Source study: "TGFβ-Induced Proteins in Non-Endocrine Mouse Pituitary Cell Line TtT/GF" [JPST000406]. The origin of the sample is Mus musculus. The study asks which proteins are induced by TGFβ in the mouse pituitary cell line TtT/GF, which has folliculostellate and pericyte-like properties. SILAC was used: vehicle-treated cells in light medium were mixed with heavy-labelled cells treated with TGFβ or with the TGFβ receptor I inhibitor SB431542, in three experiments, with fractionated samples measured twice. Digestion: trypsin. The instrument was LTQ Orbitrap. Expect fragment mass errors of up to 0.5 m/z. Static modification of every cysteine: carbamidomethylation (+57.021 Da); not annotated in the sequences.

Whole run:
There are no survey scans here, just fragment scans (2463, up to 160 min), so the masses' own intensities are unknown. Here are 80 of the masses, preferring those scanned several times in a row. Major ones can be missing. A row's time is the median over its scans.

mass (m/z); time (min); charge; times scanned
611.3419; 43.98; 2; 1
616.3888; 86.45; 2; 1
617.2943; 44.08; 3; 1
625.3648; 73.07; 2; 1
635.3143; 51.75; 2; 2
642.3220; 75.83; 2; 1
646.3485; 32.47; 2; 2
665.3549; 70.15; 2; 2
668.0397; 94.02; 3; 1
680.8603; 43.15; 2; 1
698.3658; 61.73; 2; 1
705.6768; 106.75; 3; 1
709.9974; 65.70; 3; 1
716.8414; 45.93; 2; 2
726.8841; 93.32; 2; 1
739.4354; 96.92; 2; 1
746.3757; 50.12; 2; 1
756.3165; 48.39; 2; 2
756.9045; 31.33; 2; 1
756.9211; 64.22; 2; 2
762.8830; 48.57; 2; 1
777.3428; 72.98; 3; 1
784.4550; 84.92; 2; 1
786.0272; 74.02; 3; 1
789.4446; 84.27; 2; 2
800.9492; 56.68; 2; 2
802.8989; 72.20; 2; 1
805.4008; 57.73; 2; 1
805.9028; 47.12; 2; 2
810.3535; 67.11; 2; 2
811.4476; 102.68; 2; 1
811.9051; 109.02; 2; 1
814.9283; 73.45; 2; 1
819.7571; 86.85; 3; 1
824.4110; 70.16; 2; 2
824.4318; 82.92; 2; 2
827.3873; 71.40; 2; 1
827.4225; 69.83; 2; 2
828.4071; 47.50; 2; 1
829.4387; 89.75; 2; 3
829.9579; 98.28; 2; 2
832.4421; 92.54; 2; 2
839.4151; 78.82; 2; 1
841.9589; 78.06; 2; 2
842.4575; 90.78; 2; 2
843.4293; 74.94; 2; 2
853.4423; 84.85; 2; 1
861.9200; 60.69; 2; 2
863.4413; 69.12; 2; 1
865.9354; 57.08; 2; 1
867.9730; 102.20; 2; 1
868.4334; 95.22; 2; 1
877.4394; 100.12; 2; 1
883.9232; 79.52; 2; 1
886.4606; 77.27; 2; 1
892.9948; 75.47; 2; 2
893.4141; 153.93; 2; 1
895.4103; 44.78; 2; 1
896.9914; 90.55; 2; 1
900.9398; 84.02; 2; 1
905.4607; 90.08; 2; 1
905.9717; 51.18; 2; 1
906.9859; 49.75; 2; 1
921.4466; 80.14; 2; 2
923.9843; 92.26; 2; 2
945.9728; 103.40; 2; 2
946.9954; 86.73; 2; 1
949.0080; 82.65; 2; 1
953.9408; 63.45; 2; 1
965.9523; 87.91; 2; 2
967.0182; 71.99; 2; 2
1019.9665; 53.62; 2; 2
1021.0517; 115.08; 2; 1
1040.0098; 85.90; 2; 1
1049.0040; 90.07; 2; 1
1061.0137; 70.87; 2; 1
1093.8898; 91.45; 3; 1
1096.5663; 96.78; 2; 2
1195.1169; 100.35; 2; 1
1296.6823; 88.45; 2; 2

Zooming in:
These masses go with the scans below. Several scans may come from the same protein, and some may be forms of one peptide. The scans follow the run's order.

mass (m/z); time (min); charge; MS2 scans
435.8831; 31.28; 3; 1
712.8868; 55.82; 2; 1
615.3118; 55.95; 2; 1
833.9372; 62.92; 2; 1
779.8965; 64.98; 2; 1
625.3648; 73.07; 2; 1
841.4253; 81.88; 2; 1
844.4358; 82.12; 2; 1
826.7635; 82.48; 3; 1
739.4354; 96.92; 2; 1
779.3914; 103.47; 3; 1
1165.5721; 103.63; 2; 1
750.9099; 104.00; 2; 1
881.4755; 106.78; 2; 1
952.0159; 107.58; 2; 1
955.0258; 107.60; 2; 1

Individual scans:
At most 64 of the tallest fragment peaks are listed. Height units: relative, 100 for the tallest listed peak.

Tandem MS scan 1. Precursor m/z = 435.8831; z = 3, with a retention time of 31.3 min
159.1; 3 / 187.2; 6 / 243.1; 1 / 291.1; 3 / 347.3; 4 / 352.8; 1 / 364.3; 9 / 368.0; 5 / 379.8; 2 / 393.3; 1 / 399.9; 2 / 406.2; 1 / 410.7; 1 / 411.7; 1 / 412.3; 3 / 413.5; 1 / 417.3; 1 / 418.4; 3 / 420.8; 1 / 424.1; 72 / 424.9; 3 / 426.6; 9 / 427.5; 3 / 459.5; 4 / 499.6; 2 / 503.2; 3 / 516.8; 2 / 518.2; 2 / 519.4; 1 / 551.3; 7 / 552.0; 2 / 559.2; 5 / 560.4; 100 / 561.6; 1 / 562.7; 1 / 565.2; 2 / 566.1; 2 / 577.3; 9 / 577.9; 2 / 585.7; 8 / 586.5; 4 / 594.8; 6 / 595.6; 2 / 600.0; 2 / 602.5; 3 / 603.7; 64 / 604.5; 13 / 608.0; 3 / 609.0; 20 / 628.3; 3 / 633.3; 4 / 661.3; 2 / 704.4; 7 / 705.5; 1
Assignment: VSSDNVADLHDK[Label:13C(6)]
Match confidence: confident, 99%
From: Proteasome subunit beta type-5 (Psmb5, O55234)
Peaks accounted for:
159.1; 3 = a2 / 187.2; 6 = b2 / 243.1; 1 = unassigned / 291.1; 3 = unassigned / 347.3; 4 = unassigned / 352.8; 1 = unassigned / 364.3; 9 = unassigned / 368.0; 5 = unassigned / 379.8; 2 = unassigned / 393.3; 1 = unassigned / 399.9; 2 = unassigned / 406.2; 1 = unassigned / 410.7; 1 = unassigned / 411.7; 1 = unassigned / 412.3; 3 = unassigned / 413.5; 1 = unassigned / 417.3; 1 = unassigned / 418.4; 3 = unassigned / 420.8; 1 = unassigned / 424.1; 72 = unassigned / 424.9; 3 = unassigned / 426.6; 9 = unassigned / 427.5; 3 = unassigned / 459.5; 4 = y8(2+) / 499.6; 2 = unassigned / 503.2; 3 = b5 / 516.8; 2 = unassigned / 518.2; 2 = unassigned / 519.4; 1 = unassigned / 551.3; 7 = unassigned / 552.0; 2 = unassigned / 559.2; 5 = unassigned / 560.4; 100 = y10(2+) / 561.6; 1 = unassigned / 562.7; 1 = unassigned / 565.2; 2 = unassigned / 566.1; 2 = unassigned / 577.3; 9 = b11(2+) / 577.9; 2 = unassigned / 585.7; 8 = unassigned / 586.5; 4 = unassigned / 594.8; 6 = unassigned / 595.6; 2 = unassigned / 600.0; 2 = unassigned / 602.5; 3 = b6 / 603.7; 64 = y11(2+) / 604.5; 13 = unassigned / 608.0; 3 = unassigned / 609.0; 20 = unassigned / 628.3; 3 = unassigned / 633.3; 4 = y5 / 661.3; 2 = unassigned / 704.4; 7 = y6 / 705.5; 1 = y6 M+1

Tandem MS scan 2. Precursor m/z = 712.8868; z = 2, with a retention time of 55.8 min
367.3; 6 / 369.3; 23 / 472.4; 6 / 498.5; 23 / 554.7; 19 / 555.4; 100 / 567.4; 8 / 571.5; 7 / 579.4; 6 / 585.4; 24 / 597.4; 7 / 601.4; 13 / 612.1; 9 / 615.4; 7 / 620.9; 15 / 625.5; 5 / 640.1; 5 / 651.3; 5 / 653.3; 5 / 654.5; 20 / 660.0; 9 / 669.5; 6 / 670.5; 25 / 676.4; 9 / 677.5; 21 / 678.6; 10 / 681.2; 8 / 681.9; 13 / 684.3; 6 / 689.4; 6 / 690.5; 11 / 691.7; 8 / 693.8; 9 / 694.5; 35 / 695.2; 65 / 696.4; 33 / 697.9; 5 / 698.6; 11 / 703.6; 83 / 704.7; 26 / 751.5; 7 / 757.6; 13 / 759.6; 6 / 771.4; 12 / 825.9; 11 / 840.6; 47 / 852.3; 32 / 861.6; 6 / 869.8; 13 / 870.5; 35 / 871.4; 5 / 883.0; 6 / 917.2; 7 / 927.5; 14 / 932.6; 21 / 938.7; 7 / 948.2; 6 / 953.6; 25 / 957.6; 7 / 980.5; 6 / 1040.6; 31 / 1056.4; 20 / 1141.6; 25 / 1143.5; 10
Assignment: LAVTSLEGVGESTR[Label:13C(6)]
Match confidence: confident, 99%
From: NADPH:adrenodoxin oxidoreductase, mitochondrial (Fdxr, Q61578)
Peaks accounted for:
367.3; 6 = b4-H2O / 369.3; 23 = y3 / 472.4; 6 = b5 / 498.5; 23 = y4 / 554.7; 19 = unassigned / 555.4; 100 = y5 / 567.4; 8 = b6-H2O / 571.5; 7 = y11(2+) / 579.4; 6 = unassigned / 585.4; 24 = b6 / 597.4; 7 = unassigned / 601.4; 13 = unassigned / 612.1; 9 = unassigned / 615.4; 7 = unassigned / 620.9; 15 = y12(2+) / 625.5; 5 = unassigned / 640.1; 5 = unassigned / 651.3; 5 = unassigned / 653.3; 5 = unassigned / 654.5; 20 = y6 / 660.0; 9 = unassigned / 669.5; 6 = unassigned / 670.5; 25 = unassigned / 676.4; 9 = unassigned / 677.5; 21 = unassigned / 678.6; 10 = unassigned / 681.2; 8 = unassigned / 681.9; 13 = unassigned / 684.3; 6 = unassigned / 689.4; 6 = unassigned / 690.5; 11 = unassigned / 691.7; 8 = unassigned / 693.8; 9 = unassigned / 694.5; 35 = unassigned / 695.2; 65 = unassigned / 696.4; 33 = unassigned / 697.9; 5 = unassigned / 698.6; 11 = unassigned / 703.6; 83 = p-H2O(2+) / 704.7; 26 = unassigned / 751.5; 7 = unassigned / 757.6; 13 = unassigned / 759.6; 6 = unassigned / 771.4; 12 = b8 / 825.9; 11 = unassigned / 840.6; 47 = y8 / 852.3; 32 = unassigned / 861.6; 6 = unassigned / 869.8; 13 = unassigned / 870.5; 35 = b9 / 871.4; 5 = b9 M+1 / 883.0; 6 = unassigned / 917.2; 7 = unassigned / 927.5; 14 = b10 / 932.6; 21 = unassigned / 938.7; 7 = unassigned / 948.2; 6 = unassigned / 953.6; 25 = y9 / 957.6; 7 = unassigned / 980.5; 6 = unassigned / 1040.6; 31 = y10 / 1056.4; 20 = unassigned / 1141.6; 25 = y11 / 1143.5; 10 = b12

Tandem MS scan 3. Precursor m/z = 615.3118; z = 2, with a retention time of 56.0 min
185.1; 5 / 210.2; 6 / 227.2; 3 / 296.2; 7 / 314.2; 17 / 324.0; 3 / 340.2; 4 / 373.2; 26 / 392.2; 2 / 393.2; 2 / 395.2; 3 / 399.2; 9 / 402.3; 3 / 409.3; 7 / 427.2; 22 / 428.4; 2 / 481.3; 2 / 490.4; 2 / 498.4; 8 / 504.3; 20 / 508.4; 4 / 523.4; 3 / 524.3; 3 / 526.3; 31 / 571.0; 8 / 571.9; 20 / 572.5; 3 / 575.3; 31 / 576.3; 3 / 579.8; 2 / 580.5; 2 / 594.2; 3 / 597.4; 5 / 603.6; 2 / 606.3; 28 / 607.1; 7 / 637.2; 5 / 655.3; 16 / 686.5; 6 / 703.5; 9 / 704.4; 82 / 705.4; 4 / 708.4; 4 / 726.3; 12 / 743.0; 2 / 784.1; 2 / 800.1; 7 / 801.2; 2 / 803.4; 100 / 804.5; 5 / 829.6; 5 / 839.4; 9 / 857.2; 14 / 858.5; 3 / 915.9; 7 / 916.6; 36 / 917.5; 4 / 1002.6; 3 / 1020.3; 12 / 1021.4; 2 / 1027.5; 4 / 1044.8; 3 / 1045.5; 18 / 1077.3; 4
Assignment: SPELVEAMYGK[Label:13C(6)]
Match confidence: confident, 99%
From: Ataxin-10 (Atxn10, P28658)
Peaks accounted for:
185.1; 5 = b2 / 210.2; 6 = y2 / 227.2; 3 = unassigned / 296.2; 7 = b3-H2O / 314.2; 17 = b3 / 324.0; 3 = unassigned / 340.2; 4 = unassigned / 373.2; 26 = y3 / 392.2; 2 = unassigned / 393.2; 2 = unassigned / 395.2; 3 = unassigned / 399.2; 9 = a4 / 402.3; 3 = y7(2+) / 409.3; 7 = b4-H2O / 427.2; 22 = b4 / 428.4; 2 = b4 M+1 / 481.3; 2 = unassigned / 490.4; 2 = unassigned / 498.4; 8 = unassigned / 504.3; 20 = y4 / 508.4; 4 = b5-H2O / 523.4; 3 = y9(2+) / 524.3; 3 = unassigned / 526.3; 31 = b5 / 571.0; 8 = unassigned / 571.9; 20 = y10(2+) / 572.5; 3 = unassigned / 575.3; 31 = y5 / 576.3; 3 = y5 M+1 / 579.8; 2 = unassigned / 580.5; 2 = unassigned / 594.2; 3 = unassigned / 597.4; 5 = unassigned / 603.6; 2 = unassigned / 606.3; 28 = p-H2O(2+) / 607.1; 7 = unassigned / 637.2; 5 = b6-H2O / 655.3; 16 = b6 / 686.5; 6 = unassigned / 703.5; 9 = unassigned / 704.4; 82 = y6 / 705.4; 4 = y6 M+1 / 708.4; 4 = b7-H2O / 726.3; 12 = b7 / 743.0; 2 = unassigned / 784.1; 2 = unassigned / 800.1; 7 = unassigned / 801.2; 2 = unassigned / 803.4; 100 = y7 / 804.5; 5 = y7 M+1 / 829.6; 5 = unassigned / 839.4; 9 = b8-H2O / 857.2; 14 = unassigned / 858.5; 3 = unassigned / 915.9; 7 = unassigned / 916.6; 36 = y8 / 917.5; 4 = y8 M+1 / 1002.6; 3 = b9-H2O / 1020.3; 12 = unassigned / 1021.4; 2 = unassigned / 1027.5; 4 = y9-H2O / 1044.8; 3 = unassigned / 1045.5; 18 = y9 / 1077.3; 4 = unassigned

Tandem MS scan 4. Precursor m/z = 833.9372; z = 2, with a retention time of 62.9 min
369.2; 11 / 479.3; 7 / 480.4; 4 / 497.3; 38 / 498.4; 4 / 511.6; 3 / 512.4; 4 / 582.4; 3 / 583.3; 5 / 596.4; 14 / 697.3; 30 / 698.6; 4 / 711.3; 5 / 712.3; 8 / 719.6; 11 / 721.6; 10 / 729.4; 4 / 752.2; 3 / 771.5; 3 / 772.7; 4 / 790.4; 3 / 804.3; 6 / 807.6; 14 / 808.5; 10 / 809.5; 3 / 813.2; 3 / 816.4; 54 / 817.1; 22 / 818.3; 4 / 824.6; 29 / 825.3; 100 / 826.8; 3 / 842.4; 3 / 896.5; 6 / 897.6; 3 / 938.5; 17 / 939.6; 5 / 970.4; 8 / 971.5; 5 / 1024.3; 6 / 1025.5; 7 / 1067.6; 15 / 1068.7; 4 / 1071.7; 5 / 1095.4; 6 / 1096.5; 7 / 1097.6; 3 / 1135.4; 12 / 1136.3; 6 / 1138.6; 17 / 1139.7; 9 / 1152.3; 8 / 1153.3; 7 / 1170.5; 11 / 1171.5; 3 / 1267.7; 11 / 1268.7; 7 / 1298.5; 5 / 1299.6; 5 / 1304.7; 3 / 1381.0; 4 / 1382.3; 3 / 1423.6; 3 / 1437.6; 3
Assignment: QSALEAELQTVQTSR[Label:13C(6)]
Match confidence: confident, 99%
From: Utrophin (Utrn, E9Q6R7)
Peaks accounted for:
369.2; 11 = y3 / 479.3; 7 = y4-H2O / 480.4; 4 = unassigned / 497.3; 38 = y4 / 498.4; 4 = y4 M+1 / 511.6; 3 = unassigned / 512.4; 4 = b5-NH3 / 582.4; 3 = b6-H2O / 583.3; 5 = b6-NH3 / 596.4; 14 = y5 / 697.3; 30 = y6 / 698.6; 4 = unassigned / 711.3; 5 = b7-H2O / 712.3; 8 = b7-NH3 / 719.6; 11 = unassigned / 721.6; 10 = unassigned / 729.4; 4 = b7 / 752.2; 3 = unassigned / 771.5; 3 = unassigned / 772.7; 4 = unassigned / 790.4; 3 = unassigned / 804.3; 6 = unassigned / 807.6; 14 = unassigned / 808.5; 10 = unassigned / 809.5; 3 = unassigned / 813.2; 3 = unassigned / 816.4; 54 = unassigned / 817.1; 22 = unassigned / 818.3; 4 = unassigned / 824.6; 29 = unassigned / 825.3; 100 = unassigned / 826.8; 3 = unassigned / 842.4; 3 = b8 / 896.5; 6 = unassigned / 897.6; 3 = unassigned / 938.5; 17 = y8 / 939.6; 5 = y8 M+1 / 970.4; 8 = b9 / 971.5; 5 = b9 M+1 / 1024.3; 6 = unassigned / 1025.5; 7 = unassigned / 1067.6; 15 = y9 / 1068.7; 4 = y9 M+1 / 1071.7; 5 = unassigned / 1095.4; 6 = unassigned / 1096.5; 7 = unassigned / 1097.6; 3 = unassigned / 1135.4; 12 = unassigned / 1136.3; 6 = unassigned / 1138.6; 17 = y10 / 1139.7; 9 = y10 M+1 / 1152.3; 8 = unassigned / 1153.3; 7 = unassigned / 1170.5; 11 = b11 / 1171.5; 3 = b11 M+1 / 1267.7; 11 = y11 / 1268.7; 7 = y11 M+1 / 1298.5; 5 = b12 / 1299.6; 5 = b12 M+1 / 1304.7; 3 = unassigned / 1381.0; 4 = unassigned / 1382.3; 3 = unassigned / 1423.6; 3 = unassigned / 1437.6; 3 = unassigned

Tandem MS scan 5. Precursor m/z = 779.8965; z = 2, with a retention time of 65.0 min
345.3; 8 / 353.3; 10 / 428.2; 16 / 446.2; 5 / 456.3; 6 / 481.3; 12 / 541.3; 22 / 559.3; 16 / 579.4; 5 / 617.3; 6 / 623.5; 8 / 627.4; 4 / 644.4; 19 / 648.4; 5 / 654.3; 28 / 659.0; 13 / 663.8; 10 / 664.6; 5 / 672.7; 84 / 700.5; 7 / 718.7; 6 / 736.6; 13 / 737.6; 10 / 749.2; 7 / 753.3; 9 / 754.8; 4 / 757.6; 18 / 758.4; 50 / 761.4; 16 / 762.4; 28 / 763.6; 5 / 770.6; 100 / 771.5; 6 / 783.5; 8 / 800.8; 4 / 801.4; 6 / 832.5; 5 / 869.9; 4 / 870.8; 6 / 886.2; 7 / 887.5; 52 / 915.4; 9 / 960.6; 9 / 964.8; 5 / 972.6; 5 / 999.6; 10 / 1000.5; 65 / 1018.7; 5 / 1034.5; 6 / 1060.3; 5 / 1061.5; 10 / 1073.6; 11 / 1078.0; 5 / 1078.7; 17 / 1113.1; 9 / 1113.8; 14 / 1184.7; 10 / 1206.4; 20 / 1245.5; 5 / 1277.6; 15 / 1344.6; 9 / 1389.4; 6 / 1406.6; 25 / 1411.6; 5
Assignment: TICAILENYQAEK[Label:13C(6)]
Match confidence: confident, 99%
From: Serine--tRNA ligase, cytoplasmic (Sars1, P26638)
Peaks accounted for:
345.3; 8 = unassigned / 353.3; 10 = y3 / 428.2; 16 = b4-H2O / 446.2; 5 = b4 / 456.3; 6 = unassigned / 481.3; 12 = y4 / 541.3; 22 = b5-H2O / 559.3; 16 = b5 / 579.4; 5 = unassigned / 617.3; 6 = unassigned / 623.5; 8 = unassigned / 627.4; 4 = y5-NH3 / 644.4; 19 = y5 / 648.4; 5 = unassigned / 654.3; 28 = b6-H2O / 659.0; 13 = unassigned / 663.8; 10 = unassigned / 664.6; 5 = unassigned / 672.7; 84 = y11(2+) / 700.5; 7 = unassigned / 718.7; 6 = unassigned / 736.6; 13 = unassigned / 737.6; 10 = unassigned / 749.2; 7 = unassigned / 753.3; 9 = unassigned / 754.8; 4 = unassigned / 757.6; 18 = unassigned / 758.4; 50 = y6 / 761.4; 16 = unassigned / 762.4; 28 = unassigned / 763.6; 5 = unassigned / 770.6; 100 = p-H2O(2+) / 771.5; 6 = unassigned / 783.5; 8 = b7-H2O / 800.8; 4 = unassigned / 801.4; 6 = b7 / 832.5; 5 = unassigned / 869.9; 4 = unassigned / 870.8; 6 = unassigned / 886.2; 7 = unassigned / 887.5; 52 = y7 / 915.4; 9 = b8 / 960.6; 9 = unassigned / 964.8; 5 = unassigned / 972.6; 5 = unassigned / 999.6; 10 = unassigned / 1000.5; 65 = y8 / 1018.7; 5 = unassigned / 1034.5; 6 = unassigned / 1060.3; 5 = unassigned / 1061.5; 10 = b9-NH3 / 1073.6; 11 = unassigned / 1078.0; 5 = unassigned / 1078.7; 17 = b9 / 1113.1; 9 = unassigned / 1113.8; 14 = y9 / 1184.7; 10 = y10 / 1206.4; 20 = b10 / 1245.5; 5 = unassigned / 1277.6; 15 = b11 / 1344.6; 9 = y11 / 1389.4; 6 = unassigned / 1406.6; 25 = b12 / 1411.6; 5 = unassigned

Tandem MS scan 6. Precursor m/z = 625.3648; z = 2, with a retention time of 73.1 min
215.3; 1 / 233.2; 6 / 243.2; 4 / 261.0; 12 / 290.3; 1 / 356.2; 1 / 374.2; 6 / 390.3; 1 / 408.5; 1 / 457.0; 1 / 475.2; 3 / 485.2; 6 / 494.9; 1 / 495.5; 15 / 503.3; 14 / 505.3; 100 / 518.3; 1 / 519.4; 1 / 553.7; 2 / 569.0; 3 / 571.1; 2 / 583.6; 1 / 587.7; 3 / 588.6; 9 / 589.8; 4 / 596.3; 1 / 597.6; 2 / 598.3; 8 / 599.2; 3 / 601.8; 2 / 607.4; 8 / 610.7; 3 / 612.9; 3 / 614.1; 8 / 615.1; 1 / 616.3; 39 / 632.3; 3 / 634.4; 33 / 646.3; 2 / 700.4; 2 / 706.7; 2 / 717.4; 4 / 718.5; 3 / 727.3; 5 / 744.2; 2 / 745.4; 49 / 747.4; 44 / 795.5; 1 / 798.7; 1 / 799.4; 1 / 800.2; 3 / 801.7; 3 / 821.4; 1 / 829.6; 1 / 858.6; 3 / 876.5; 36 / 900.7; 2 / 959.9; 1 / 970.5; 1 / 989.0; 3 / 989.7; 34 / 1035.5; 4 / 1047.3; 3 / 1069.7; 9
Assignment: LFLELEPQVR[Label:13C(6)]
Match confidence: confident, 99%
From: COP9 signalosome complex subunit 1 (Gps1, Q99LD4)
Peaks accounted for:
215.3; 1 = unassigned / 233.2; 6 = a2 / 243.2; 4 = b2-H2O / 261.0; 12 = b2 / 290.3; 1 = unassigned / 356.2; 1 = unassigned / 374.2; 6 = unassigned / 390.3; 1 = unassigned / 408.5; 1 = unassigned / 457.0; 1 = unassigned / 475.2; 3 = a4 / 485.2; 6 = b4-H2O / 494.9; 1 = unassigned / 495.5; 15 = y8(2+) / 503.3; 14 = b4 / 505.3; 100 = y4 / 518.3; 1 = unassigned / 519.4; 1 = unassigned / 553.7; 2 = unassigned / 569.0; 3 = y9(2+) / 571.1; 2 = unassigned / 583.6; 1 = unassigned / 587.7; 3 = unassigned / 588.6; 9 = unassigned / 589.8; 4 = unassigned / 596.3; 1 = unassigned / 597.6; 2 = unassigned / 598.3; 8 = b5-H2O / 599.2; 3 = b5-H2O M+1 / 601.8; 2 = unassigned / 607.4; 8 = unassigned / 610.7; 3 = unassigned / 612.9; 3 = unassigned / 614.1; 8 = unassigned / 615.1; 1 = unassigned / 616.3; 39 = unassigned / 632.3; 3 = unassigned / 634.4; 33 = y5 / 646.3; 2 = unassigned / 700.4; 2 = unassigned / 706.7; 2 = unassigned / 717.4; 4 = a6 / 718.5; 3 = unassigned / 727.3; 5 = b6-H2O / 744.2; 2 = unassigned / 745.4; 49 = b6 / 747.4; 44 = y6 / 795.5; 1 = unassigned / 798.7; 1 = unassigned / 799.4; 1 = unassigned / 800.2; 3 = unassigned / 801.7; 3 = unassigned / 821.4; 1 = unassigned / 829.6; 1 = unassigned / 858.6; 3 = y7-H2O / 876.5; 36 = y7 / 900.7; 2 = unassigned / 959.9; 1 = unassigned / 970.5; 1 = b8 / 989.0; 3 = unassigned / 989.7; 34 = y8 / 1035.5; 4 = unassigned / 1047.3; 3 = unassigned / 1069.7; 9 = b9

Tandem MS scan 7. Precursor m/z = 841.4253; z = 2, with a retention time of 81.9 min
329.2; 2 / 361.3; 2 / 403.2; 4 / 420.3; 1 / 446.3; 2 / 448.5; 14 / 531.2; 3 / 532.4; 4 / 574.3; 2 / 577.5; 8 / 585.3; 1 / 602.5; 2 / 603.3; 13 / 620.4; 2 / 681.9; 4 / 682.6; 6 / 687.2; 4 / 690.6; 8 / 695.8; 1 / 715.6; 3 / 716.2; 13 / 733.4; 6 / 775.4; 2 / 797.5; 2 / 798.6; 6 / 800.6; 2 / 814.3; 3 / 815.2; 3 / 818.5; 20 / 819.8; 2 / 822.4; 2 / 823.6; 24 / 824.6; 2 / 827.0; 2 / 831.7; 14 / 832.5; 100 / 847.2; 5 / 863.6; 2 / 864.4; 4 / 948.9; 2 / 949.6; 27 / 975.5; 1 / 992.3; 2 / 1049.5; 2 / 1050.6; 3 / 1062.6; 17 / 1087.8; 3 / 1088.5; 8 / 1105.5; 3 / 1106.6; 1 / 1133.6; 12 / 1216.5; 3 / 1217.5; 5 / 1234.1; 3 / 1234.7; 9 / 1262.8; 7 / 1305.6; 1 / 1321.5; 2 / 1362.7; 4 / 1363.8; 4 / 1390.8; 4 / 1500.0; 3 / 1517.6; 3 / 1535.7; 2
Assignment: QYQEALMQLESTLK
Match confidence: confident, 99%
From: Cytochrome P450 20A1 (Cyp20a1, Q8BKE6)
Peaks accounted for:
329.2; 2 = unassigned / 361.3; 2 = y3 / 403.2; 4 = b3-NH3 / 420.3; 1 = unassigned / 446.3; 2 = unassigned / 448.5; 14 = y4 / 531.2; 3 = b4-H2O / 532.4; 4 = b4-NH3 / 574.3; 2 = unassigned / 577.5; 8 = y5 / 585.3; 1 = unassigned / 602.5; 2 = unassigned / 603.3; 13 = b5-NH3 / 620.4; 2 = b5 / 681.9; 4 = unassigned / 682.6; 6 = unassigned / 687.2; 4 = unassigned / 690.6; 8 = y6 / 695.8; 1 = unassigned / 715.6; 3 = unassigned / 716.2; 13 = unassigned / 733.4; 6 = b6 / 775.4; 2 = unassigned / 797.5; 2 = unassigned / 798.6; 6 = unassigned / 800.6; 2 = y7-H2O / 814.3; 3 = unassigned / 815.2; 3 = unassigned / 818.5; 20 = y7 / 819.8; 2 = unassigned / 822.4; 2 = unassigned / 823.6; 24 = unassigned / 824.6; 2 = unassigned / 827.0; 2 = unassigned / 831.7; 14 = unassigned / 832.5; 100 = p-H2O(2+) / 847.2; 5 = unassigned / 863.6; 2 = unassigned / 864.4; 4 = b7 / 948.9; 2 = unassigned / 949.6; 27 = y8 / 975.5; 1 = b8-NH3 / 992.3; 2 = unassigned / 1049.5; 2 = unassigned / 1050.6; 3 = unassigned / 1062.6; 17 = y9 / 1087.8; 3 = unassigned / 1088.5; 8 = b9-NH3 / 1105.5; 3 = b9 / 1106.6; 1 = b9 M+1 / 1133.6; 12 = y10 / 1216.5; 3 = unassigned / 1217.5; 5 = unassigned / 1234.1; 3 = unassigned / 1234.7; 9 = b10 / 1262.8; 7 = y11 / 1305.6; 1 = unassigned / 1321.5; 2 = unassigned / 1362.7; 4 = unassigned / 1363.8; 4 = unassigned / 1390.8; 4 = y12 / 1500.0; 3 = unassigned / 1517.6; 3 = unassigned / 1535.7; 2 = unassigned

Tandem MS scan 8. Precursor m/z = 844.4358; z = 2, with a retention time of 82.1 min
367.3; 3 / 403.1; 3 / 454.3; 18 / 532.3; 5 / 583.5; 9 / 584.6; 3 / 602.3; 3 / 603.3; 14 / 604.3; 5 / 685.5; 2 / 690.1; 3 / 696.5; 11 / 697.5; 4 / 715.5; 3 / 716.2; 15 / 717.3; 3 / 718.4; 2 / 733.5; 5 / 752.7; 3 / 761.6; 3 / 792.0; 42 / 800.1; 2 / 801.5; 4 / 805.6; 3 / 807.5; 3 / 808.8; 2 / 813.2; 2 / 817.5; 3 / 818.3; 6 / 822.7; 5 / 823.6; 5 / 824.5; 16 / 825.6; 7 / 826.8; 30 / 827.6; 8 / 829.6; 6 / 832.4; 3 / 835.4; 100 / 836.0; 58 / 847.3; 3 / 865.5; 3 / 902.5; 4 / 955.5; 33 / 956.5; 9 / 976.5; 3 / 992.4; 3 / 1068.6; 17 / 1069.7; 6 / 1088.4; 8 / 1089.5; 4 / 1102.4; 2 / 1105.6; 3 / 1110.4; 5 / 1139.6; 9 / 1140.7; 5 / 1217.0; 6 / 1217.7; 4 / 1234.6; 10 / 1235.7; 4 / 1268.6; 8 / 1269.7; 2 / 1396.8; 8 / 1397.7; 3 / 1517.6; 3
Against scan 7, this peptide measures about 6.02 Da heavier. Recurring here: scan 7's b6, b9 and b10. Moved by the same mass: that scan's y3 to 367.3, y4 to 454.3, y5 to 583.5, y6 to 696.5, y7 to 824.5.
Assignment: QYQEALMQLESTLK[Label:13C(6)]
Match confidence: confident, 99%
From: Cytochrome P450 20A1 (Cyp20a1, Q8BKE6)
Peaks accounted for:
367.3; 3 = y3 / 403.1; 3 = b3-NH3 / 454.3; 18 = y4 / 532.3; 5 = b4-NH3 / 583.5; 9 = y5 / 584.6; 3 = y5 M+1 / 602.3; 3 = b5-H2O / 603.3; 14 = b5-NH3 / 604.3; 5 = b5-NH3 M+1 / 685.5; 2 = unassigned / 690.1; 3 = unassigned / 696.5; 11 = y6 / 697.5; 4 = y6 M+1 / 715.5; 3 = b6-H2O / 716.2; 15 = b6-NH3 / 717.3; 3 = b6-NH3 M+1 / 718.4; 2 = unassigned / 733.5; 5 = b6 / 752.7; 3 = unassigned / 761.6; 3 = unassigned / 792.0; 42 = unassigned / 800.1; 2 = unassigned / 801.5; 4 = unassigned / 805.6; 3 = unassigned / 807.5; 3 = y7-NH3 / 808.8; 2 = unassigned / 813.2; 2 = unassigned / 817.5; 3 = unassigned / 818.3; 6 = unassigned / 822.7; 5 = unassigned / 823.6; 5 = unassigned / 824.5; 16 = y7 / 825.6; 7 = y7 M+1 / 826.8; 30 = unassigned / 827.6; 8 = unassigned / 829.6; 6 = unassigned / 832.4; 3 = unassigned / 835.4; 100 = p-H2O(2+) / 836.0; 58 = unassigned / 847.3; 3 = b7-NH3 / 865.5; 3 = unassigned / 902.5; 4 = unassigned / 955.5; 33 = y8 / 956.5; 9 = y8 M+1 / 976.5; 3 = unassigned / 992.4; 3 = b8 / 1068.6; 17 = y9 / 1069.7; 6 = y9 M+1 / 1088.4; 8 = unassigned / 1089.5; 4 = unassigned / 1102.4; 2 = unassigned / 1105.6; 3 = b9 / 1110.4; 5 = unassigned / 1139.6; 9 = y10 / 1140.7; 5 = y10 M+1 / 1217.0; 6 = unassigned / 1217.7; 4 = unassigned / 1234.6; 10 = b10 / 1235.7; 4 = b10 M+1 / 1268.6; 8 = y11 / 1269.7; 2 = y11 M+1 / 1396.8; 8 = y12 / 1397.7; 3 = y12 M+1 / 1517.6; 3 = unassigned

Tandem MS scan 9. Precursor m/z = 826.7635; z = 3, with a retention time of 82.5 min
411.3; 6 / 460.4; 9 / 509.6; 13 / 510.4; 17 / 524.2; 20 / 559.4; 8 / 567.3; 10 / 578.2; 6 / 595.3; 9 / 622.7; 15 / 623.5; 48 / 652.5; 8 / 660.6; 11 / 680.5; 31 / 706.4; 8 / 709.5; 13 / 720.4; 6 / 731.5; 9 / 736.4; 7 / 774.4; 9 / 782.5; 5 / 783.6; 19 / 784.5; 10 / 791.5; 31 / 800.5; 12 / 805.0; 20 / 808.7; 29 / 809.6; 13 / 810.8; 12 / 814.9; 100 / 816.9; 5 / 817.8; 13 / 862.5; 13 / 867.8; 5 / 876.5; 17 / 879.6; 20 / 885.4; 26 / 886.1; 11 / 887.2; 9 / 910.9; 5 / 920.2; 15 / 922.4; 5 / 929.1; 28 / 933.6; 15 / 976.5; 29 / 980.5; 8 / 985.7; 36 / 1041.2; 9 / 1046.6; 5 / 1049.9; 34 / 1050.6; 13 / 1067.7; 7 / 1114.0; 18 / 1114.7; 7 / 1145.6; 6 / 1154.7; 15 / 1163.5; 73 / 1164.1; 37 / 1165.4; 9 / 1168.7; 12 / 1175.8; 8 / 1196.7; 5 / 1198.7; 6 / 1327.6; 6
Assignment: TVEEVLGHFGVNESTGLSLEQVK[Label:13C(6)]
Match confidence: confident, 99%
From: Sarcoplasmic/endoplasmic reticulum calcium ATPase 2 (Atp2a2, O55143)
Peaks accounted for:
411.3; 6 = unassigned / 460.4; 9 = unassigned / 509.6; 13 = y4 / 510.4; 17 = unassigned / 524.2; 20 = unassigned / 559.4; 8 = unassigned / 567.3; 10 = unassigned / 578.2; 6 = unassigned / 595.3; 9 = unassigned / 622.7; 15 = y5 / 623.5; 48 = unassigned / 652.5; 8 = unassigned / 660.6; 11 = unassigned / 680.5; 31 = unassigned / 706.4; 8 = b13(2+) / 709.5; 13 = y6 / 720.4; 6 = unassigned / 731.5; 9 = unassigned / 736.4; 7 = unassigned / 774.4; 9 = unassigned / 782.5; 5 = unassigned / 783.6; 19 = unassigned / 784.5; 10 = unassigned / 791.5; 31 = b15-H2O(2+) / 800.5; 12 = b15(2+) / 805.0; 20 = unassigned / 808.7; 29 = unassigned / 809.6; 13 = unassigned / 810.8; 12 = unassigned / 814.9; 100 = unassigned / 816.9; 5 = unassigned / 817.8; 13 = unassigned / 862.5; 13 = unassigned / 867.8; 5 = unassigned / 876.5; 17 = unassigned / 879.6; 20 = y8 / 885.4; 26 = b17(2+) / 886.1; 11 = unassigned / 887.2; 9 = unassigned / 910.9; 5 = unassigned / 920.2; 15 = b18-H2O(2+) / 922.4; 5 = unassigned / 929.1; 28 = b18(2+) / 933.6; 15 = unassigned / 976.5; 29 = unassigned / 980.5; 8 = y9 / 985.7; 36 = b19(2+) / 1041.2; 9 = b20-H2O(2+) / 1046.6; 5 = unassigned / 1049.9; 34 = b20(2+) or y10-H2O / 1050.6; 13 = unassigned / 1067.7; 7 = y10 / 1114.0; 18 = unassigned / 1114.7; 7 = unassigned / 1145.6; 6 = unassigned / 1154.7; 15 = b22-H2O(2+) / 1163.5; 73 = b22(2+) / 1164.1; 37 = unassigned / 1165.4; 9 = unassigned / 1168.7; 12 = b11 / 1175.8; 8 = unassigned / 1196.7; 5 = y11 / 1198.7; 6 = unassigned / 1327.6; 6 = unassigned

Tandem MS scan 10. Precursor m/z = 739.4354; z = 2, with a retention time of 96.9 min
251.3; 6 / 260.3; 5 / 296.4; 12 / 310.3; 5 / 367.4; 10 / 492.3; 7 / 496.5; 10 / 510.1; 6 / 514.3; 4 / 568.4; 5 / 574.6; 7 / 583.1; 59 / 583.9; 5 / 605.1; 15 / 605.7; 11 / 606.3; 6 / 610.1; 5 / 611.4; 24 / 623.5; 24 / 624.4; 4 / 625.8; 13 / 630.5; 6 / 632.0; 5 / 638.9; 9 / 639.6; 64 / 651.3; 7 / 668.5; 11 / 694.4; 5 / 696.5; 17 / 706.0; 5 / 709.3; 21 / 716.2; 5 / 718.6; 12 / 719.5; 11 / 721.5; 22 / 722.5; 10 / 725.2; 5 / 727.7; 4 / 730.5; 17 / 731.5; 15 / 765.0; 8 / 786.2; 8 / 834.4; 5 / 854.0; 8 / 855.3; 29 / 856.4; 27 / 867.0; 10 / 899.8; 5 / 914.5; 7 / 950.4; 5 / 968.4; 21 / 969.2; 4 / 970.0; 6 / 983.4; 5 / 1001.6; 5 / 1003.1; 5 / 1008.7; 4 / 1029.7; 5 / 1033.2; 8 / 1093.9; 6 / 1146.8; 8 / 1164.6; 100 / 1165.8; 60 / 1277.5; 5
Assignment: ISLPVILMDETLK[Label:13C(6)]
Match confidence: confident, 99%
From: Sarcoplasmic/endoplasmic reticulum calcium ATPase 2 (Atp2a2, O55143)
Peaks accounted for:
251.3; 6 = unassigned / 260.3; 5 = unassigned / 296.4; 12 = b3-H2O / 310.3; 5 = unassigned / 367.4; 10 = y3 / 492.3; 7 = b5-H2O / 496.5; 10 = y4 / 510.1; 6 = unassigned / 514.3; 4 = unassigned / 568.4; 5 = unassigned / 574.6; 7 = unassigned / 583.1; 59 = y10(2+) / 583.9; 5 = unassigned / 605.1; 15 = unassigned / 605.7; 11 = unassigned / 606.3; 6 = unassigned / 610.1; 5 = unassigned / 611.4; 24 = y5 / 623.5; 24 = b6 / 624.4; 4 = b6 M+1 / 625.8; 13 = unassigned / 630.5; 6 = unassigned / 632.0; 5 = unassigned / 638.9; 9 = unassigned / 639.6; 64 = y11(2+) / 651.3; 7 = unassigned / 668.5; 11 = unassigned / 694.4; 5 = unassigned / 696.5; 17 = unassigned / 706.0; 5 = unassigned / 709.3; 21 = unassigned / 716.2; 5 = unassigned / 718.6; 12 = b7-H2O / 719.5; 11 = unassigned / 721.5; 22 = unassigned / 722.5; 10 = unassigned / 725.2; 5 = unassigned / 727.7; 4 = unassigned / 730.5; 17 = p-H2O(2+) / 731.5; 15 = unassigned / 765.0; 8 = unassigned / 786.2; 8 = unassigned / 834.4; 5 = unassigned / 854.0; 8 = unassigned / 855.3; 29 = y7 / 856.4; 27 = unassigned / 867.0; 10 = unassigned / 899.8; 5 = unassigned / 914.5; 7 = unassigned / 950.4; 5 = unassigned / 968.4; 21 = y8 / 969.2; 4 = y8 M+1 / 970.0; 6 = unassigned / 983.4; 5 = unassigned / 1001.6; 5 = unassigned / 1003.1; 5 = unassigned / 1008.7; 4 = unassigned / 1029.7; 5 = unassigned / 1033.2; 8 = unassigned / 1093.9; 6 = unassigned / 1146.8; 8 = unassigned / 1164.6; 100 = y10 / 1165.8; 60 = unassigned / 1277.5; 5 = unassigned

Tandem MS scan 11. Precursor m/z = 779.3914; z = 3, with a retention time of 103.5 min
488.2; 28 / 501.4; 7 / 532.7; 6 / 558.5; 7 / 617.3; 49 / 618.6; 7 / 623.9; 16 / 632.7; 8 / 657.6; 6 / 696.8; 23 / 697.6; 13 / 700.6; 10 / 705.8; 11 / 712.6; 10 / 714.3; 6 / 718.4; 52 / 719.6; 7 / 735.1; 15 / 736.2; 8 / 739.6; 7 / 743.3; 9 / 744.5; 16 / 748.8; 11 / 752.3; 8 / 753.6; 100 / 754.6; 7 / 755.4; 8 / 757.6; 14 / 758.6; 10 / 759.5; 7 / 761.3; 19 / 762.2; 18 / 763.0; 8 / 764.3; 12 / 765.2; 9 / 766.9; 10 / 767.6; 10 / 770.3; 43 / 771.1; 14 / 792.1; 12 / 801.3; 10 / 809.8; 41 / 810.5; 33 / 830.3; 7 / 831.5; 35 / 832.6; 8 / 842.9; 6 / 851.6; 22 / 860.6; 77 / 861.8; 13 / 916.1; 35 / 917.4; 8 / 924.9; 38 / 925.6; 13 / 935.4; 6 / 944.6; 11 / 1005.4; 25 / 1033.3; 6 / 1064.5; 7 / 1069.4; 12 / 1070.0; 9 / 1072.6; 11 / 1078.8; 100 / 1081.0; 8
Assignment: DPSQVEHLASSLQLITECFR[Label:13C(6)]
Match confidence: fairly confident, 90%
From: Ataxin-10 (Atxn10, P28658)
Peaks accounted for:
488.2; 28 = y3 / 501.4; 7 = unassigned / 532.7; 6 = b10(2+) / 558.5; 7 = unassigned / 617.3; 49 = y4 / 618.6; 7 = unassigned / 623.9; 16 = unassigned / 632.7; 8 = b12(2+) / 657.6; 6 = unassigned / 696.8; 23 = b13(2+) / 697.6; 13 = unassigned / 700.6; 10 = unassigned / 705.8; 11 = unassigned / 712.6; 10 = unassigned / 714.3; 6 = unassigned / 718.4; 52 = y5 / 719.6; 7 = unassigned / 735.1; 15 = unassigned / 736.2; 8 = unassigned / 739.6; 7 = unassigned / 743.3; 9 = unassigned / 744.5; 16 = b14-H2O(2+) / 748.8; 11 = unassigned / 752.3; 8 = unassigned / 753.6; 100 = b14(2+) / 754.6; 7 = unassigned / 755.4; 8 = unassigned / 757.6; 14 = unassigned / 758.6; 10 = unassigned / 759.5; 7 = unassigned / 761.3; 19 = unassigned / 762.2; 18 = unassigned / 763.0; 8 = unassigned / 764.3; 12 = unassigned / 765.2; 9 = unassigned / 766.9; 10 = unassigned / 767.6; 10 = unassigned / 770.3; 43 = unassigned / 771.1; 14 = unassigned / 792.1; 12 = unassigned / 801.3; 10 = unassigned / 809.8; 41 = b15(2+) / 810.5; 33 = unassigned / 830.3; 7 = unassigned / 831.5; 35 = y6 / 832.6; 8 = y6 M+1 / 842.9; 6 = unassigned / 851.6; 22 = b16-H2O(2+) / 860.6; 77 = b16(2+) / 861.8; 13 = unassigned / 916.1; 35 = b17-H2O(2+) / 917.4; 8 = unassigned / 924.9; 38 = b17(2+) / 925.6; 13 = unassigned / 935.4; 6 = unassigned / 944.6; 11 = y7 / 1005.4; 25 = b18(2+) / 1033.3; 6 = unassigned / 1064.5; 7 = b10 / 1069.4; 12 = unassigned / 1070.0; 9 = unassigned / 1072.6; 11 = y8 / 1078.8; 100 = b19(2+) / 1081.0; 8 = unassigned

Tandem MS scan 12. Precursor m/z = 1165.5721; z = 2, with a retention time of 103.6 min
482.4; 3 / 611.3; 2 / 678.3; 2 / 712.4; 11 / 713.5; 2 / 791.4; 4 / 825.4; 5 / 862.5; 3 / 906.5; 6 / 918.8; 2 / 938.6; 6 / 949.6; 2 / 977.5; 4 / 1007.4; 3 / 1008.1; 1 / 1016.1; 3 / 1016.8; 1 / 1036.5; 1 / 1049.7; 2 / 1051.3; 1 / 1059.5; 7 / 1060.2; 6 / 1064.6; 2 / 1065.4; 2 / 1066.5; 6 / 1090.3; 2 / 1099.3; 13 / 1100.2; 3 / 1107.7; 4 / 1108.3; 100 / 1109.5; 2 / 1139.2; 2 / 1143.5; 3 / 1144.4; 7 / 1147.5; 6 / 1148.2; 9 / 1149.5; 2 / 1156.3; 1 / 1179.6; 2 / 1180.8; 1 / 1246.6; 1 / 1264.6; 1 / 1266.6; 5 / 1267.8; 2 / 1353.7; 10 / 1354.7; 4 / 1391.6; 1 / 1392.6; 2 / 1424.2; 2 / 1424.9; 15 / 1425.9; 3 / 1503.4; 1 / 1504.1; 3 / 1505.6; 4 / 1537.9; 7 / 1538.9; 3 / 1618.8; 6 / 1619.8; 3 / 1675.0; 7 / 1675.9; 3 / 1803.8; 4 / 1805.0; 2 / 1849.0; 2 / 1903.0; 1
Against scan 11, this peptide measures about 6.02 Da lighter. The peaks in common include scan 11's b10. Moved by the same mass: that scan's y3 to 482.4, y4 to 611.3, y5 to 712.4, y6 to 825.4, y7 to 938.6.
Assignment: DPSQVEHLASSLQLITECFR
Match confidence: confident, 99%
From: Ataxin-10 (Atxn10, P28658)
Peaks accounted for:
482.4; 3 = y3 / 611.3; 2 = y4 / 678.3; 2 = unassigned / 712.4; 11 = y5 / 713.5; 2 = y5 M+1 / 791.4; 4 = unassigned / 825.4; 5 = y6 / 862.5; 3 = unassigned / 906.5; 6 = b8 / 918.8; 2 = unassigned / 938.6; 6 = y7 / 949.6; 2 = unassigned / 977.5; 4 = b9 / 1007.4; 3 = unassigned / 1008.1; 1 = unassigned / 1016.1; 3 = y17(2+) / 1016.8; 1 = unassigned / 1036.5; 1 = unassigned / 1049.7; 2 = unassigned / 1051.3; 1 = unassigned / 1059.5; 7 = y18(2+) / 1060.2; 6 = unassigned / 1064.6; 2 = b10 / 1065.4; 2 = unassigned / 1066.5; 6 = y8 / 1090.3; 2 = unassigned / 1099.3; 13 = y19-H2O(2+) / 1100.2; 3 = unassigned / 1107.7; 4 = unassigned / 1108.3; 100 = y19(2+) / 1109.5; 2 = unassigned / 1139.2; 2 = unassigned / 1143.5; 3 = unassigned / 1144.4; 7 = unassigned / 1147.5; 6 = unassigned / 1148.2; 9 = unassigned / 1149.5; 2 = unassigned / 1156.3; 1 = unassigned / 1179.6; 2 = y9 / 1180.8; 1 = y9 M+1 / 1246.6; 1 = unassigned / 1264.6; 1 = unassigned / 1266.6; 5 = y10 / 1267.8; 2 = unassigned / 1353.7; 10 = y11 / 1354.7; 4 = y11 M+1 / 1391.6; 1 = unassigned / 1392.6; 2 = b13 / 1424.2; 2 = unassigned / 1424.9; 15 = y12 / 1425.9; 3 = y12 M+1 / 1503.4; 1 = unassigned / 1504.1; 3 = unassigned / 1505.6; 4 = b14 / 1537.9; 7 = y13 / 1538.9; 3 = y13 M+1 / 1618.8; 6 = b15 / 1619.8; 3 = b15 M+1 / 1675.0; 7 = y14 / 1675.9; 3 = y14 M+1 / 1803.8; 4 = y15 / 1805.0; 2 = y15 M+1 / 1849.0; 2 = b17 / 1903.0; 1 = unassigned

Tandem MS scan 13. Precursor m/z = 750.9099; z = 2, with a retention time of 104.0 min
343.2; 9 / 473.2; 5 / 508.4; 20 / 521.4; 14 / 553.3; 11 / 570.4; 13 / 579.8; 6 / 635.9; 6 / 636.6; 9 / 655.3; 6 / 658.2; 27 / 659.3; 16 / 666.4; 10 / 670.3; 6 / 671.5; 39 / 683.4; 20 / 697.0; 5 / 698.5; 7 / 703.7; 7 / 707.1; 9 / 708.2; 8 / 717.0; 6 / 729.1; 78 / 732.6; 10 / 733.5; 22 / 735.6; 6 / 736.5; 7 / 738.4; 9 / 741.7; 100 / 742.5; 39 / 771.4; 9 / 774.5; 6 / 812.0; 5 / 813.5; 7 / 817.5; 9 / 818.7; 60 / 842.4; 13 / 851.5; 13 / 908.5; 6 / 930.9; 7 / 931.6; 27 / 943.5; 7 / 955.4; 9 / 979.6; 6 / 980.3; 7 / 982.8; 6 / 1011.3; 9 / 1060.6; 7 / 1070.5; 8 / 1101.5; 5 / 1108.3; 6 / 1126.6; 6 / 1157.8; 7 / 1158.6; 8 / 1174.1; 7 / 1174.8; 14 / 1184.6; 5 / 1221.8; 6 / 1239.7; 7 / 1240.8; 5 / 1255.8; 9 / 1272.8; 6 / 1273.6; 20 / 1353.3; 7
Assignment: INVNEIFYDLVR[Label:13C(6)]
Match confidence: confident, 99%
From: Ras-related protein Rap-1b (Rap1b, Q99JI6) (or a close relative)
Peaks accounted for:
343.2; 9 = unassigned / 473.2; 5 = unassigned / 508.4; 20 = y4 / 521.4; 14 = unassigned / 553.3; 11 = b5-NH3 / 570.4; 13 = b5 / 579.8; 6 = unassigned / 635.9; 6 = unassigned / 636.6; 9 = unassigned / 655.3; 6 = unassigned / 658.2; 27 = unassigned / 659.3; 16 = unassigned / 666.4; 10 = b6-NH3 / 670.3; 6 = unassigned / 671.5; 39 = y5 / 683.4; 20 = b6 / 697.0; 5 = unassigned / 698.5; 7 = unassigned / 703.7; 7 = unassigned / 707.1; 9 = unassigned / 708.2; 8 = unassigned / 717.0; 6 = unassigned / 729.1; 78 = unassigned / 732.6; 10 = unassigned / 733.5; 22 = unassigned / 735.6; 6 = unassigned / 736.5; 7 = unassigned / 738.4; 9 = unassigned / 741.7; 100 = p-H2O(2+) / 742.5; 39 = unassigned / 771.4; 9 = unassigned / 774.5; 6 = unassigned / 812.0; 5 = unassigned / 813.5; 7 = b7-NH3 / 817.5; 9 = unassigned / 818.7; 60 = y6 / 842.4; 13 = unassigned / 851.5; 13 = unassigned / 908.5; 6 = unassigned / 930.9; 7 = unassigned / 931.6; 27 = y7 / 943.5; 7 = unassigned / 955.4; 9 = unassigned / 979.6; 6 = unassigned / 980.3; 7 = unassigned / 982.8; 6 = unassigned / 1011.3; 9 = unassigned / 1060.6; 7 = y8 / 1070.5; 8 = unassigned / 1101.5; 5 = unassigned / 1108.3; 6 = unassigned / 1126.6; 6 = unassigned / 1157.8; 7 = unassigned / 1158.6; 8 = unassigned / 1174.1; 7 = unassigned / 1174.8; 14 = y9 / 1184.6; 5 = unassigned / 1221.8; 6 = b10 / 1239.7; 7 = unassigned / 1240.8; 5 = unassigned / 1255.8; 9 = y10-H2O / 1272.8; 6 = unassigned / 1273.6; 20 = unassigned / 1353.3; 7 = unassigned

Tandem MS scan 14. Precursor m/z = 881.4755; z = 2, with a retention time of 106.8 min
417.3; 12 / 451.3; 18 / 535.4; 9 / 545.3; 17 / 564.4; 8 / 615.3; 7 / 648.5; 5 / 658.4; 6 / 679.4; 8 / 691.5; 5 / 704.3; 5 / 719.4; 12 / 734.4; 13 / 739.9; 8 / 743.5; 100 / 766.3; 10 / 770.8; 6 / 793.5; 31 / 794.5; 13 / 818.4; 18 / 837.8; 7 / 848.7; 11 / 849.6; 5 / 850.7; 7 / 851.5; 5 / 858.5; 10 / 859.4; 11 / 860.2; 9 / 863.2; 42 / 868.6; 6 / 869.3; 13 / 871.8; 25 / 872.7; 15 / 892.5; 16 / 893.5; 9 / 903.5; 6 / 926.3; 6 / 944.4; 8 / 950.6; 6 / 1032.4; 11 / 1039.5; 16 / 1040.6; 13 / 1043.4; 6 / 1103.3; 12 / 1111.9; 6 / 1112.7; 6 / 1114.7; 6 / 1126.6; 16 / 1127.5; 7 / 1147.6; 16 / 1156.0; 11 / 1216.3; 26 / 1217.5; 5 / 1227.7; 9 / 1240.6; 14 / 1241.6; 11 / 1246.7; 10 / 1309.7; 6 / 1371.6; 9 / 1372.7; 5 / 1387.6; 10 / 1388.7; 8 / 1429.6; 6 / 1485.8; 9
Assignment: LYPAAVDTIVAIMAEGK
Match confidence: confident, 99%
From: Malignant T-cell-amplified sequence 1 (Mcts1, Q9DB27)
Peaks accounted for:
417.3; 12 = a4 / 451.3; 18 = unassigned / 535.4; 9 = y5 / 545.3; 17 = unassigned / 564.4; 8 = unassigned / 615.3; 7 = b6 / 648.5; 5 = y6 / 658.4; 6 = unassigned / 679.4; 8 = unassigned / 691.5; 5 = unassigned / 704.3; 5 = unassigned / 719.4; 12 = y7 / 734.4; 13 = unassigned / 739.9; 8 = unassigned / 743.5; 100 = y15(2+) / 766.3; 10 = unassigned / 770.8; 6 = unassigned / 793.5; 31 = unassigned / 794.5; 13 = unassigned / 818.4; 18 = y8 / 837.8; 7 = unassigned / 848.7; 11 = unassigned / 849.6; 5 = unassigned / 850.7; 7 = unassigned / 851.5; 5 = unassigned / 858.5; 10 = unassigned / 859.4; 11 = unassigned / 860.2; 9 = unassigned / 863.2; 42 = unassigned / 868.6; 6 = unassigned / 869.3; 13 = unassigned / 871.8; 25 = unassigned / 872.7; 15 = unassigned / 892.5; 16 = unassigned / 893.5; 9 = unassigned / 903.5; 6 = unassigned / 926.3; 6 = b9-H2O / 944.4; 8 = b9 / 950.6; 6 = unassigned / 1032.4; 11 = y10 / 1039.5; 16 = unassigned / 1040.6; 13 = unassigned / 1043.4; 6 = b10 / 1103.3; 12 = unassigned / 1111.9; 6 = unassigned / 1112.7; 6 = unassigned / 1114.7; 6 = b11 / 1126.6; 16 = unassigned / 1127.5; 7 = unassigned / 1147.6; 16 = y11 / 1156.0; 11 = unassigned / 1216.3; 26 = unassigned / 1217.5; 5 = unassigned / 1227.7; 9 = b12 / 1240.6; 14 = unassigned / 1241.6; 11 = unassigned / 1246.7; 10 = y12 / 1309.7; 6 = unassigned / 1371.6; 9 = y14-NH3 / 1372.7; 5 = y14-NH3 M+1 / 1387.6; 10 = unassigned / 1388.7; 8 = unassigned / 1429.6; 6 = b14 / 1485.8; 9 = y15

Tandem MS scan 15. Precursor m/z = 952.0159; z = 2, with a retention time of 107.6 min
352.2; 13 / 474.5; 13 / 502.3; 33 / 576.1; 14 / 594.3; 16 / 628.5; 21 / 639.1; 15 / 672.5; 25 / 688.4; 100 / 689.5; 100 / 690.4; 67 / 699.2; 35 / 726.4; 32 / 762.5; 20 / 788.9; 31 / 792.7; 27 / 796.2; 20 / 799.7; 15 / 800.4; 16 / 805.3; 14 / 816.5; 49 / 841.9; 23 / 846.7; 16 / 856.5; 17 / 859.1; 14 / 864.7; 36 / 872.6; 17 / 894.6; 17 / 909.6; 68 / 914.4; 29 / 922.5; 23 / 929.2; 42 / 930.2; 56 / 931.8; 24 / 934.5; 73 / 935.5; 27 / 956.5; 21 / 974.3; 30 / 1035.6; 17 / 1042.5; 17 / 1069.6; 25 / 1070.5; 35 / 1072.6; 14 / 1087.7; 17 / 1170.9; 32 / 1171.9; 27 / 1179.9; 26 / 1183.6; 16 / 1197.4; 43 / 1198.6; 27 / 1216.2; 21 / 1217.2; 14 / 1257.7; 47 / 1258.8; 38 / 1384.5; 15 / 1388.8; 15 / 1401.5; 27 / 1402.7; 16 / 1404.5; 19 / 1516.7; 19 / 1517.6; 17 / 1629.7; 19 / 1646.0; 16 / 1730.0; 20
Assignment: GTLGGLFSQILQGEDIVR
Match confidence: confident, 99%
From: Apoptosis inhibitor 5 (Api5, O35841)
Peaks accounted for:
352.2; 13 = unassigned / 474.5; 13 = unassigned / 502.3; 33 = y4 / 576.1; 14 = unassigned / 594.3; 16 = unassigned / 628.5; 21 = b7-H2O / 639.1; 15 = unassigned / 672.5; 25 = unassigned / 688.4; 100 = y6 / 689.5; 100 = unassigned / 690.4; 67 = unassigned / 699.2; 35 = unassigned / 726.4; 32 = unassigned / 762.5; 20 = unassigned / 788.9; 31 = unassigned / 792.7; 27 = unassigned / 796.2; 20 = unassigned / 799.7; 15 = unassigned / 800.4; 16 = unassigned / 805.3; 14 = unassigned / 816.5; 49 = y7 / 841.9; 23 = unassigned / 846.7; 16 = unassigned / 856.5; 17 = unassigned / 859.1; 14 = unassigned / 864.7; 36 = unassigned / 872.6; 17 = unassigned / 894.6; 17 = unassigned / 909.6; 68 = unassigned / 914.4; 29 = unassigned / 922.5; 23 = unassigned / 929.2; 42 = unassigned / 930.2; 56 = unassigned / 931.8; 24 = unassigned / 934.5; 73 = unassigned / 935.5; 27 = unassigned / 956.5; 21 = b10-H2O / 974.3; 30 = unassigned / 1035.6; 17 = unassigned / 1042.5; 17 = y9 / 1069.6; 25 = b11-H2O / 1070.5; 35 = unassigned / 1072.6; 14 = unassigned / 1087.7; 17 = b11 / 1170.9; 32 = y10 / 1171.9; 27 = y10 M+1 / 1179.9; 26 = unassigned / 1183.6; 16 = unassigned / 1197.4; 43 = unassigned / 1198.6; 27 = unassigned / 1216.2; 21 = unassigned / 1217.2; 14 = unassigned / 1257.7; 47 = y11 / 1258.8; 38 = y11 M+1 / 1384.5; 15 = unassigned / 1388.8; 15 = unassigned / 1401.5; 27 = unassigned / 1402.7; 16 = unassigned / 1404.5; 19 = y12 / 1516.7; 19 = b15 / 1517.6; 17 = b15 M+1 / 1629.7; 19 = b16 / 1646.0; 16 = unassigned / 1730.0; 20 = unassigned

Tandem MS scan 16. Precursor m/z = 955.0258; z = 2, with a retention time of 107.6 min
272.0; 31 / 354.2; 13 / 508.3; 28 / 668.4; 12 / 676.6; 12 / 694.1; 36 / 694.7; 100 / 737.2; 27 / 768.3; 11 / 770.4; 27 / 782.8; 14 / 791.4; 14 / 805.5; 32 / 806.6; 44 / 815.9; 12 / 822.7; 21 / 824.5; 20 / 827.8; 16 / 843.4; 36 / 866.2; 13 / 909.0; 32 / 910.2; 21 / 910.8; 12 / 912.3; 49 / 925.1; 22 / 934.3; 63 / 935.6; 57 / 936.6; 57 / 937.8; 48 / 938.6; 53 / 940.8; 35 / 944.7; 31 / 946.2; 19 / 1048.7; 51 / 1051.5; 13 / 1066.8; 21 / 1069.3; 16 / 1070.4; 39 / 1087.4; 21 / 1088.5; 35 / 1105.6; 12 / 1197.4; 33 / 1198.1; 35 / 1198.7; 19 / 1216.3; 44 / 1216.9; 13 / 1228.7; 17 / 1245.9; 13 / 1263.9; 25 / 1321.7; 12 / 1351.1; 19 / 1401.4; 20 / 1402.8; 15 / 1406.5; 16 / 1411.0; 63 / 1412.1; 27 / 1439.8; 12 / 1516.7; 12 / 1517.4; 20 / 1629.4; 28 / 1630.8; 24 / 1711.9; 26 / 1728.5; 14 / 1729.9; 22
Relative to scan 15, the neutral mass is about 6.02 Da heavier. Shared peaks include scan 15's b11 and b15. Shifted by that mass: that scan's y4 to 508.3, y6 to 694.1, y7 to 822.7, y9 to 1048.7, y11 to 1263.9.
Assignment: GTLGGLFSQILQGEDIVR[Label:13C(6)]
Match confidence: confident, 99%
From: Apoptosis inhibitor 5 (Api5, O35841)
Peaks accounted for:
272.0; 31 = b3 / 354.2; 13 = unassigned / 508.3; 28 = y4 / 668.4; 12 = unassigned / 676.6; 12 = unassigned / 694.1; 36 = y6 / 694.7; 100 = unassigned / 737.2; 27 = unassigned / 768.3; 11 = unassigned / 770.4; 27 = unassigned / 782.8; 14 = unassigned / 791.4; 14 = unassigned / 805.5; 32 = unassigned / 806.6; 44 = unassigned / 815.9; 12 = unassigned / 822.7; 21 = y7 / 824.5; 20 = unassigned / 827.8; 16 = unassigned / 843.4; 36 = b9-H2O / 866.2; 13 = unassigned / 909.0; 32 = unassigned / 910.2; 21 = unassigned / 910.8; 12 = unassigned / 912.3; 49 = unassigned / 925.1; 22 = unassigned / 934.3; 63 = unassigned / 935.6; 57 = y8 / 936.6; 57 = unassigned / 937.8; 48 = unassigned / 938.6; 53 = unassigned / 940.8; 35 = unassigned / 944.7; 31 = unassigned / 946.2; 19 = p-H2O(2+) / 1048.7; 51 = y9 / 1051.5; 13 = unassigned / 1066.8; 21 = unassigned / 1069.3; 16 = unassigned / 1070.4; 39 = unassigned / 1087.4; 21 = b11 / 1088.5; 35 = unassigned / 1105.6; 12 = unassigned / 1197.4; 33 = unassigned / 1198.1; 35 = unassigned / 1198.7; 19 = unassigned / 1216.3; 44 = unassigned / 1216.9; 13 = unassigned / 1228.7; 17 = unassigned / 1245.9; 13 = unassigned / 1263.9; 25 = y11 / 1321.7; 12 = unassigned / 1351.1; 19 = unassigned / 1401.4; 20 = unassigned / 1402.8; 15 = unassigned / 1406.5; 16 = unassigned / 1411.0; 63 = y12 / 1412.1; 27 = y12 M+1 / 1439.8; 12 = unassigned / 1516.7; 12 = b15 / 1517.4; 20 = unassigned / 1629.4; 28 = unassigned / 1630.8; 24 = unassigned / 1711.9; 26 = b17-NH3 / 1728.5; 14 = unassigned / 1729.9; 22 = unassigned

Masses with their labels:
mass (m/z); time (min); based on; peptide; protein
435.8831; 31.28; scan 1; VSSDNVADLHDK[Label:13C(6)]; Psmb5
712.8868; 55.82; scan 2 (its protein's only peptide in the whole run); LAVTSLEGVGESTR[Label:13C(6)]; Fdxr (rests on one peptide)
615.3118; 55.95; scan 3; SPELVEAMYGK[Label:13C(6)]; Atxn10
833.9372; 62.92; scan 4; QSALEAELQTVQTSR[Label:13C(6)]; Utrn
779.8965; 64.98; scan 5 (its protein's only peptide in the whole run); TICAILENYQAEK[Label:13C(6)]; Sars1 (rests on one peptide)
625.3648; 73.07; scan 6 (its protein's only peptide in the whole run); LFLELEPQVR[Label:13C(6)]; Gps1 (rests on one peptide)
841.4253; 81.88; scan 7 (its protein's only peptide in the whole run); QYQEALMQLESTLK; Cyp20a1 (rests on one peptide)
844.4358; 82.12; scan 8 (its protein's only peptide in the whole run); QYQEALMQLESTLK[Label:13C(6)]; Cyp20a1 (rests on one peptide)
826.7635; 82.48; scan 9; TVEEVLGHFGVNESTGLSLEQVK[Label:13C(6)]; Atp2a2
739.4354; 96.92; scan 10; ISLPVILMDETLK[Label:13C(6)]; Atp2a2
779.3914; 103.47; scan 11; DPSQVEHLASSLQLITECFR[Label:13C(6)]; Atxn10
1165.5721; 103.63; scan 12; DPSQVEHLASSLQLITECFR; Atxn10
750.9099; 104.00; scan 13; INVNEIFYDLVR[Label:13C(6)]; Rap1b (or a close relative)
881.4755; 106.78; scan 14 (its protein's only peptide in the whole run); LYPAAVDTIVAIMAEGK; Mcts1 (rests on one peptide)
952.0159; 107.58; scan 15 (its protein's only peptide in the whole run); GTLGGLFSQILQGEDIVR; Api5 (rests on one peptide)
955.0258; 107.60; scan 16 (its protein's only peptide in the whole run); GTLGGLFSQILQGEDIVR[Label:13C(6)]; Api5 (rests on one peptide)

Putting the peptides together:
- Scans 3, 11 and 12: 2 peptides of Ataxin-10 (Atxn10, P28658). These scans cover residues 67-86 and 227-237 of its 475 residues.
- Scans 9 and 10: 2 peptides of Sarcoplasmic/endoplasmic reticulum calcium ATPase 2 (Atp2a2, O55143). These scans cover residues 8-30 and 972-984 of its 1044 residues.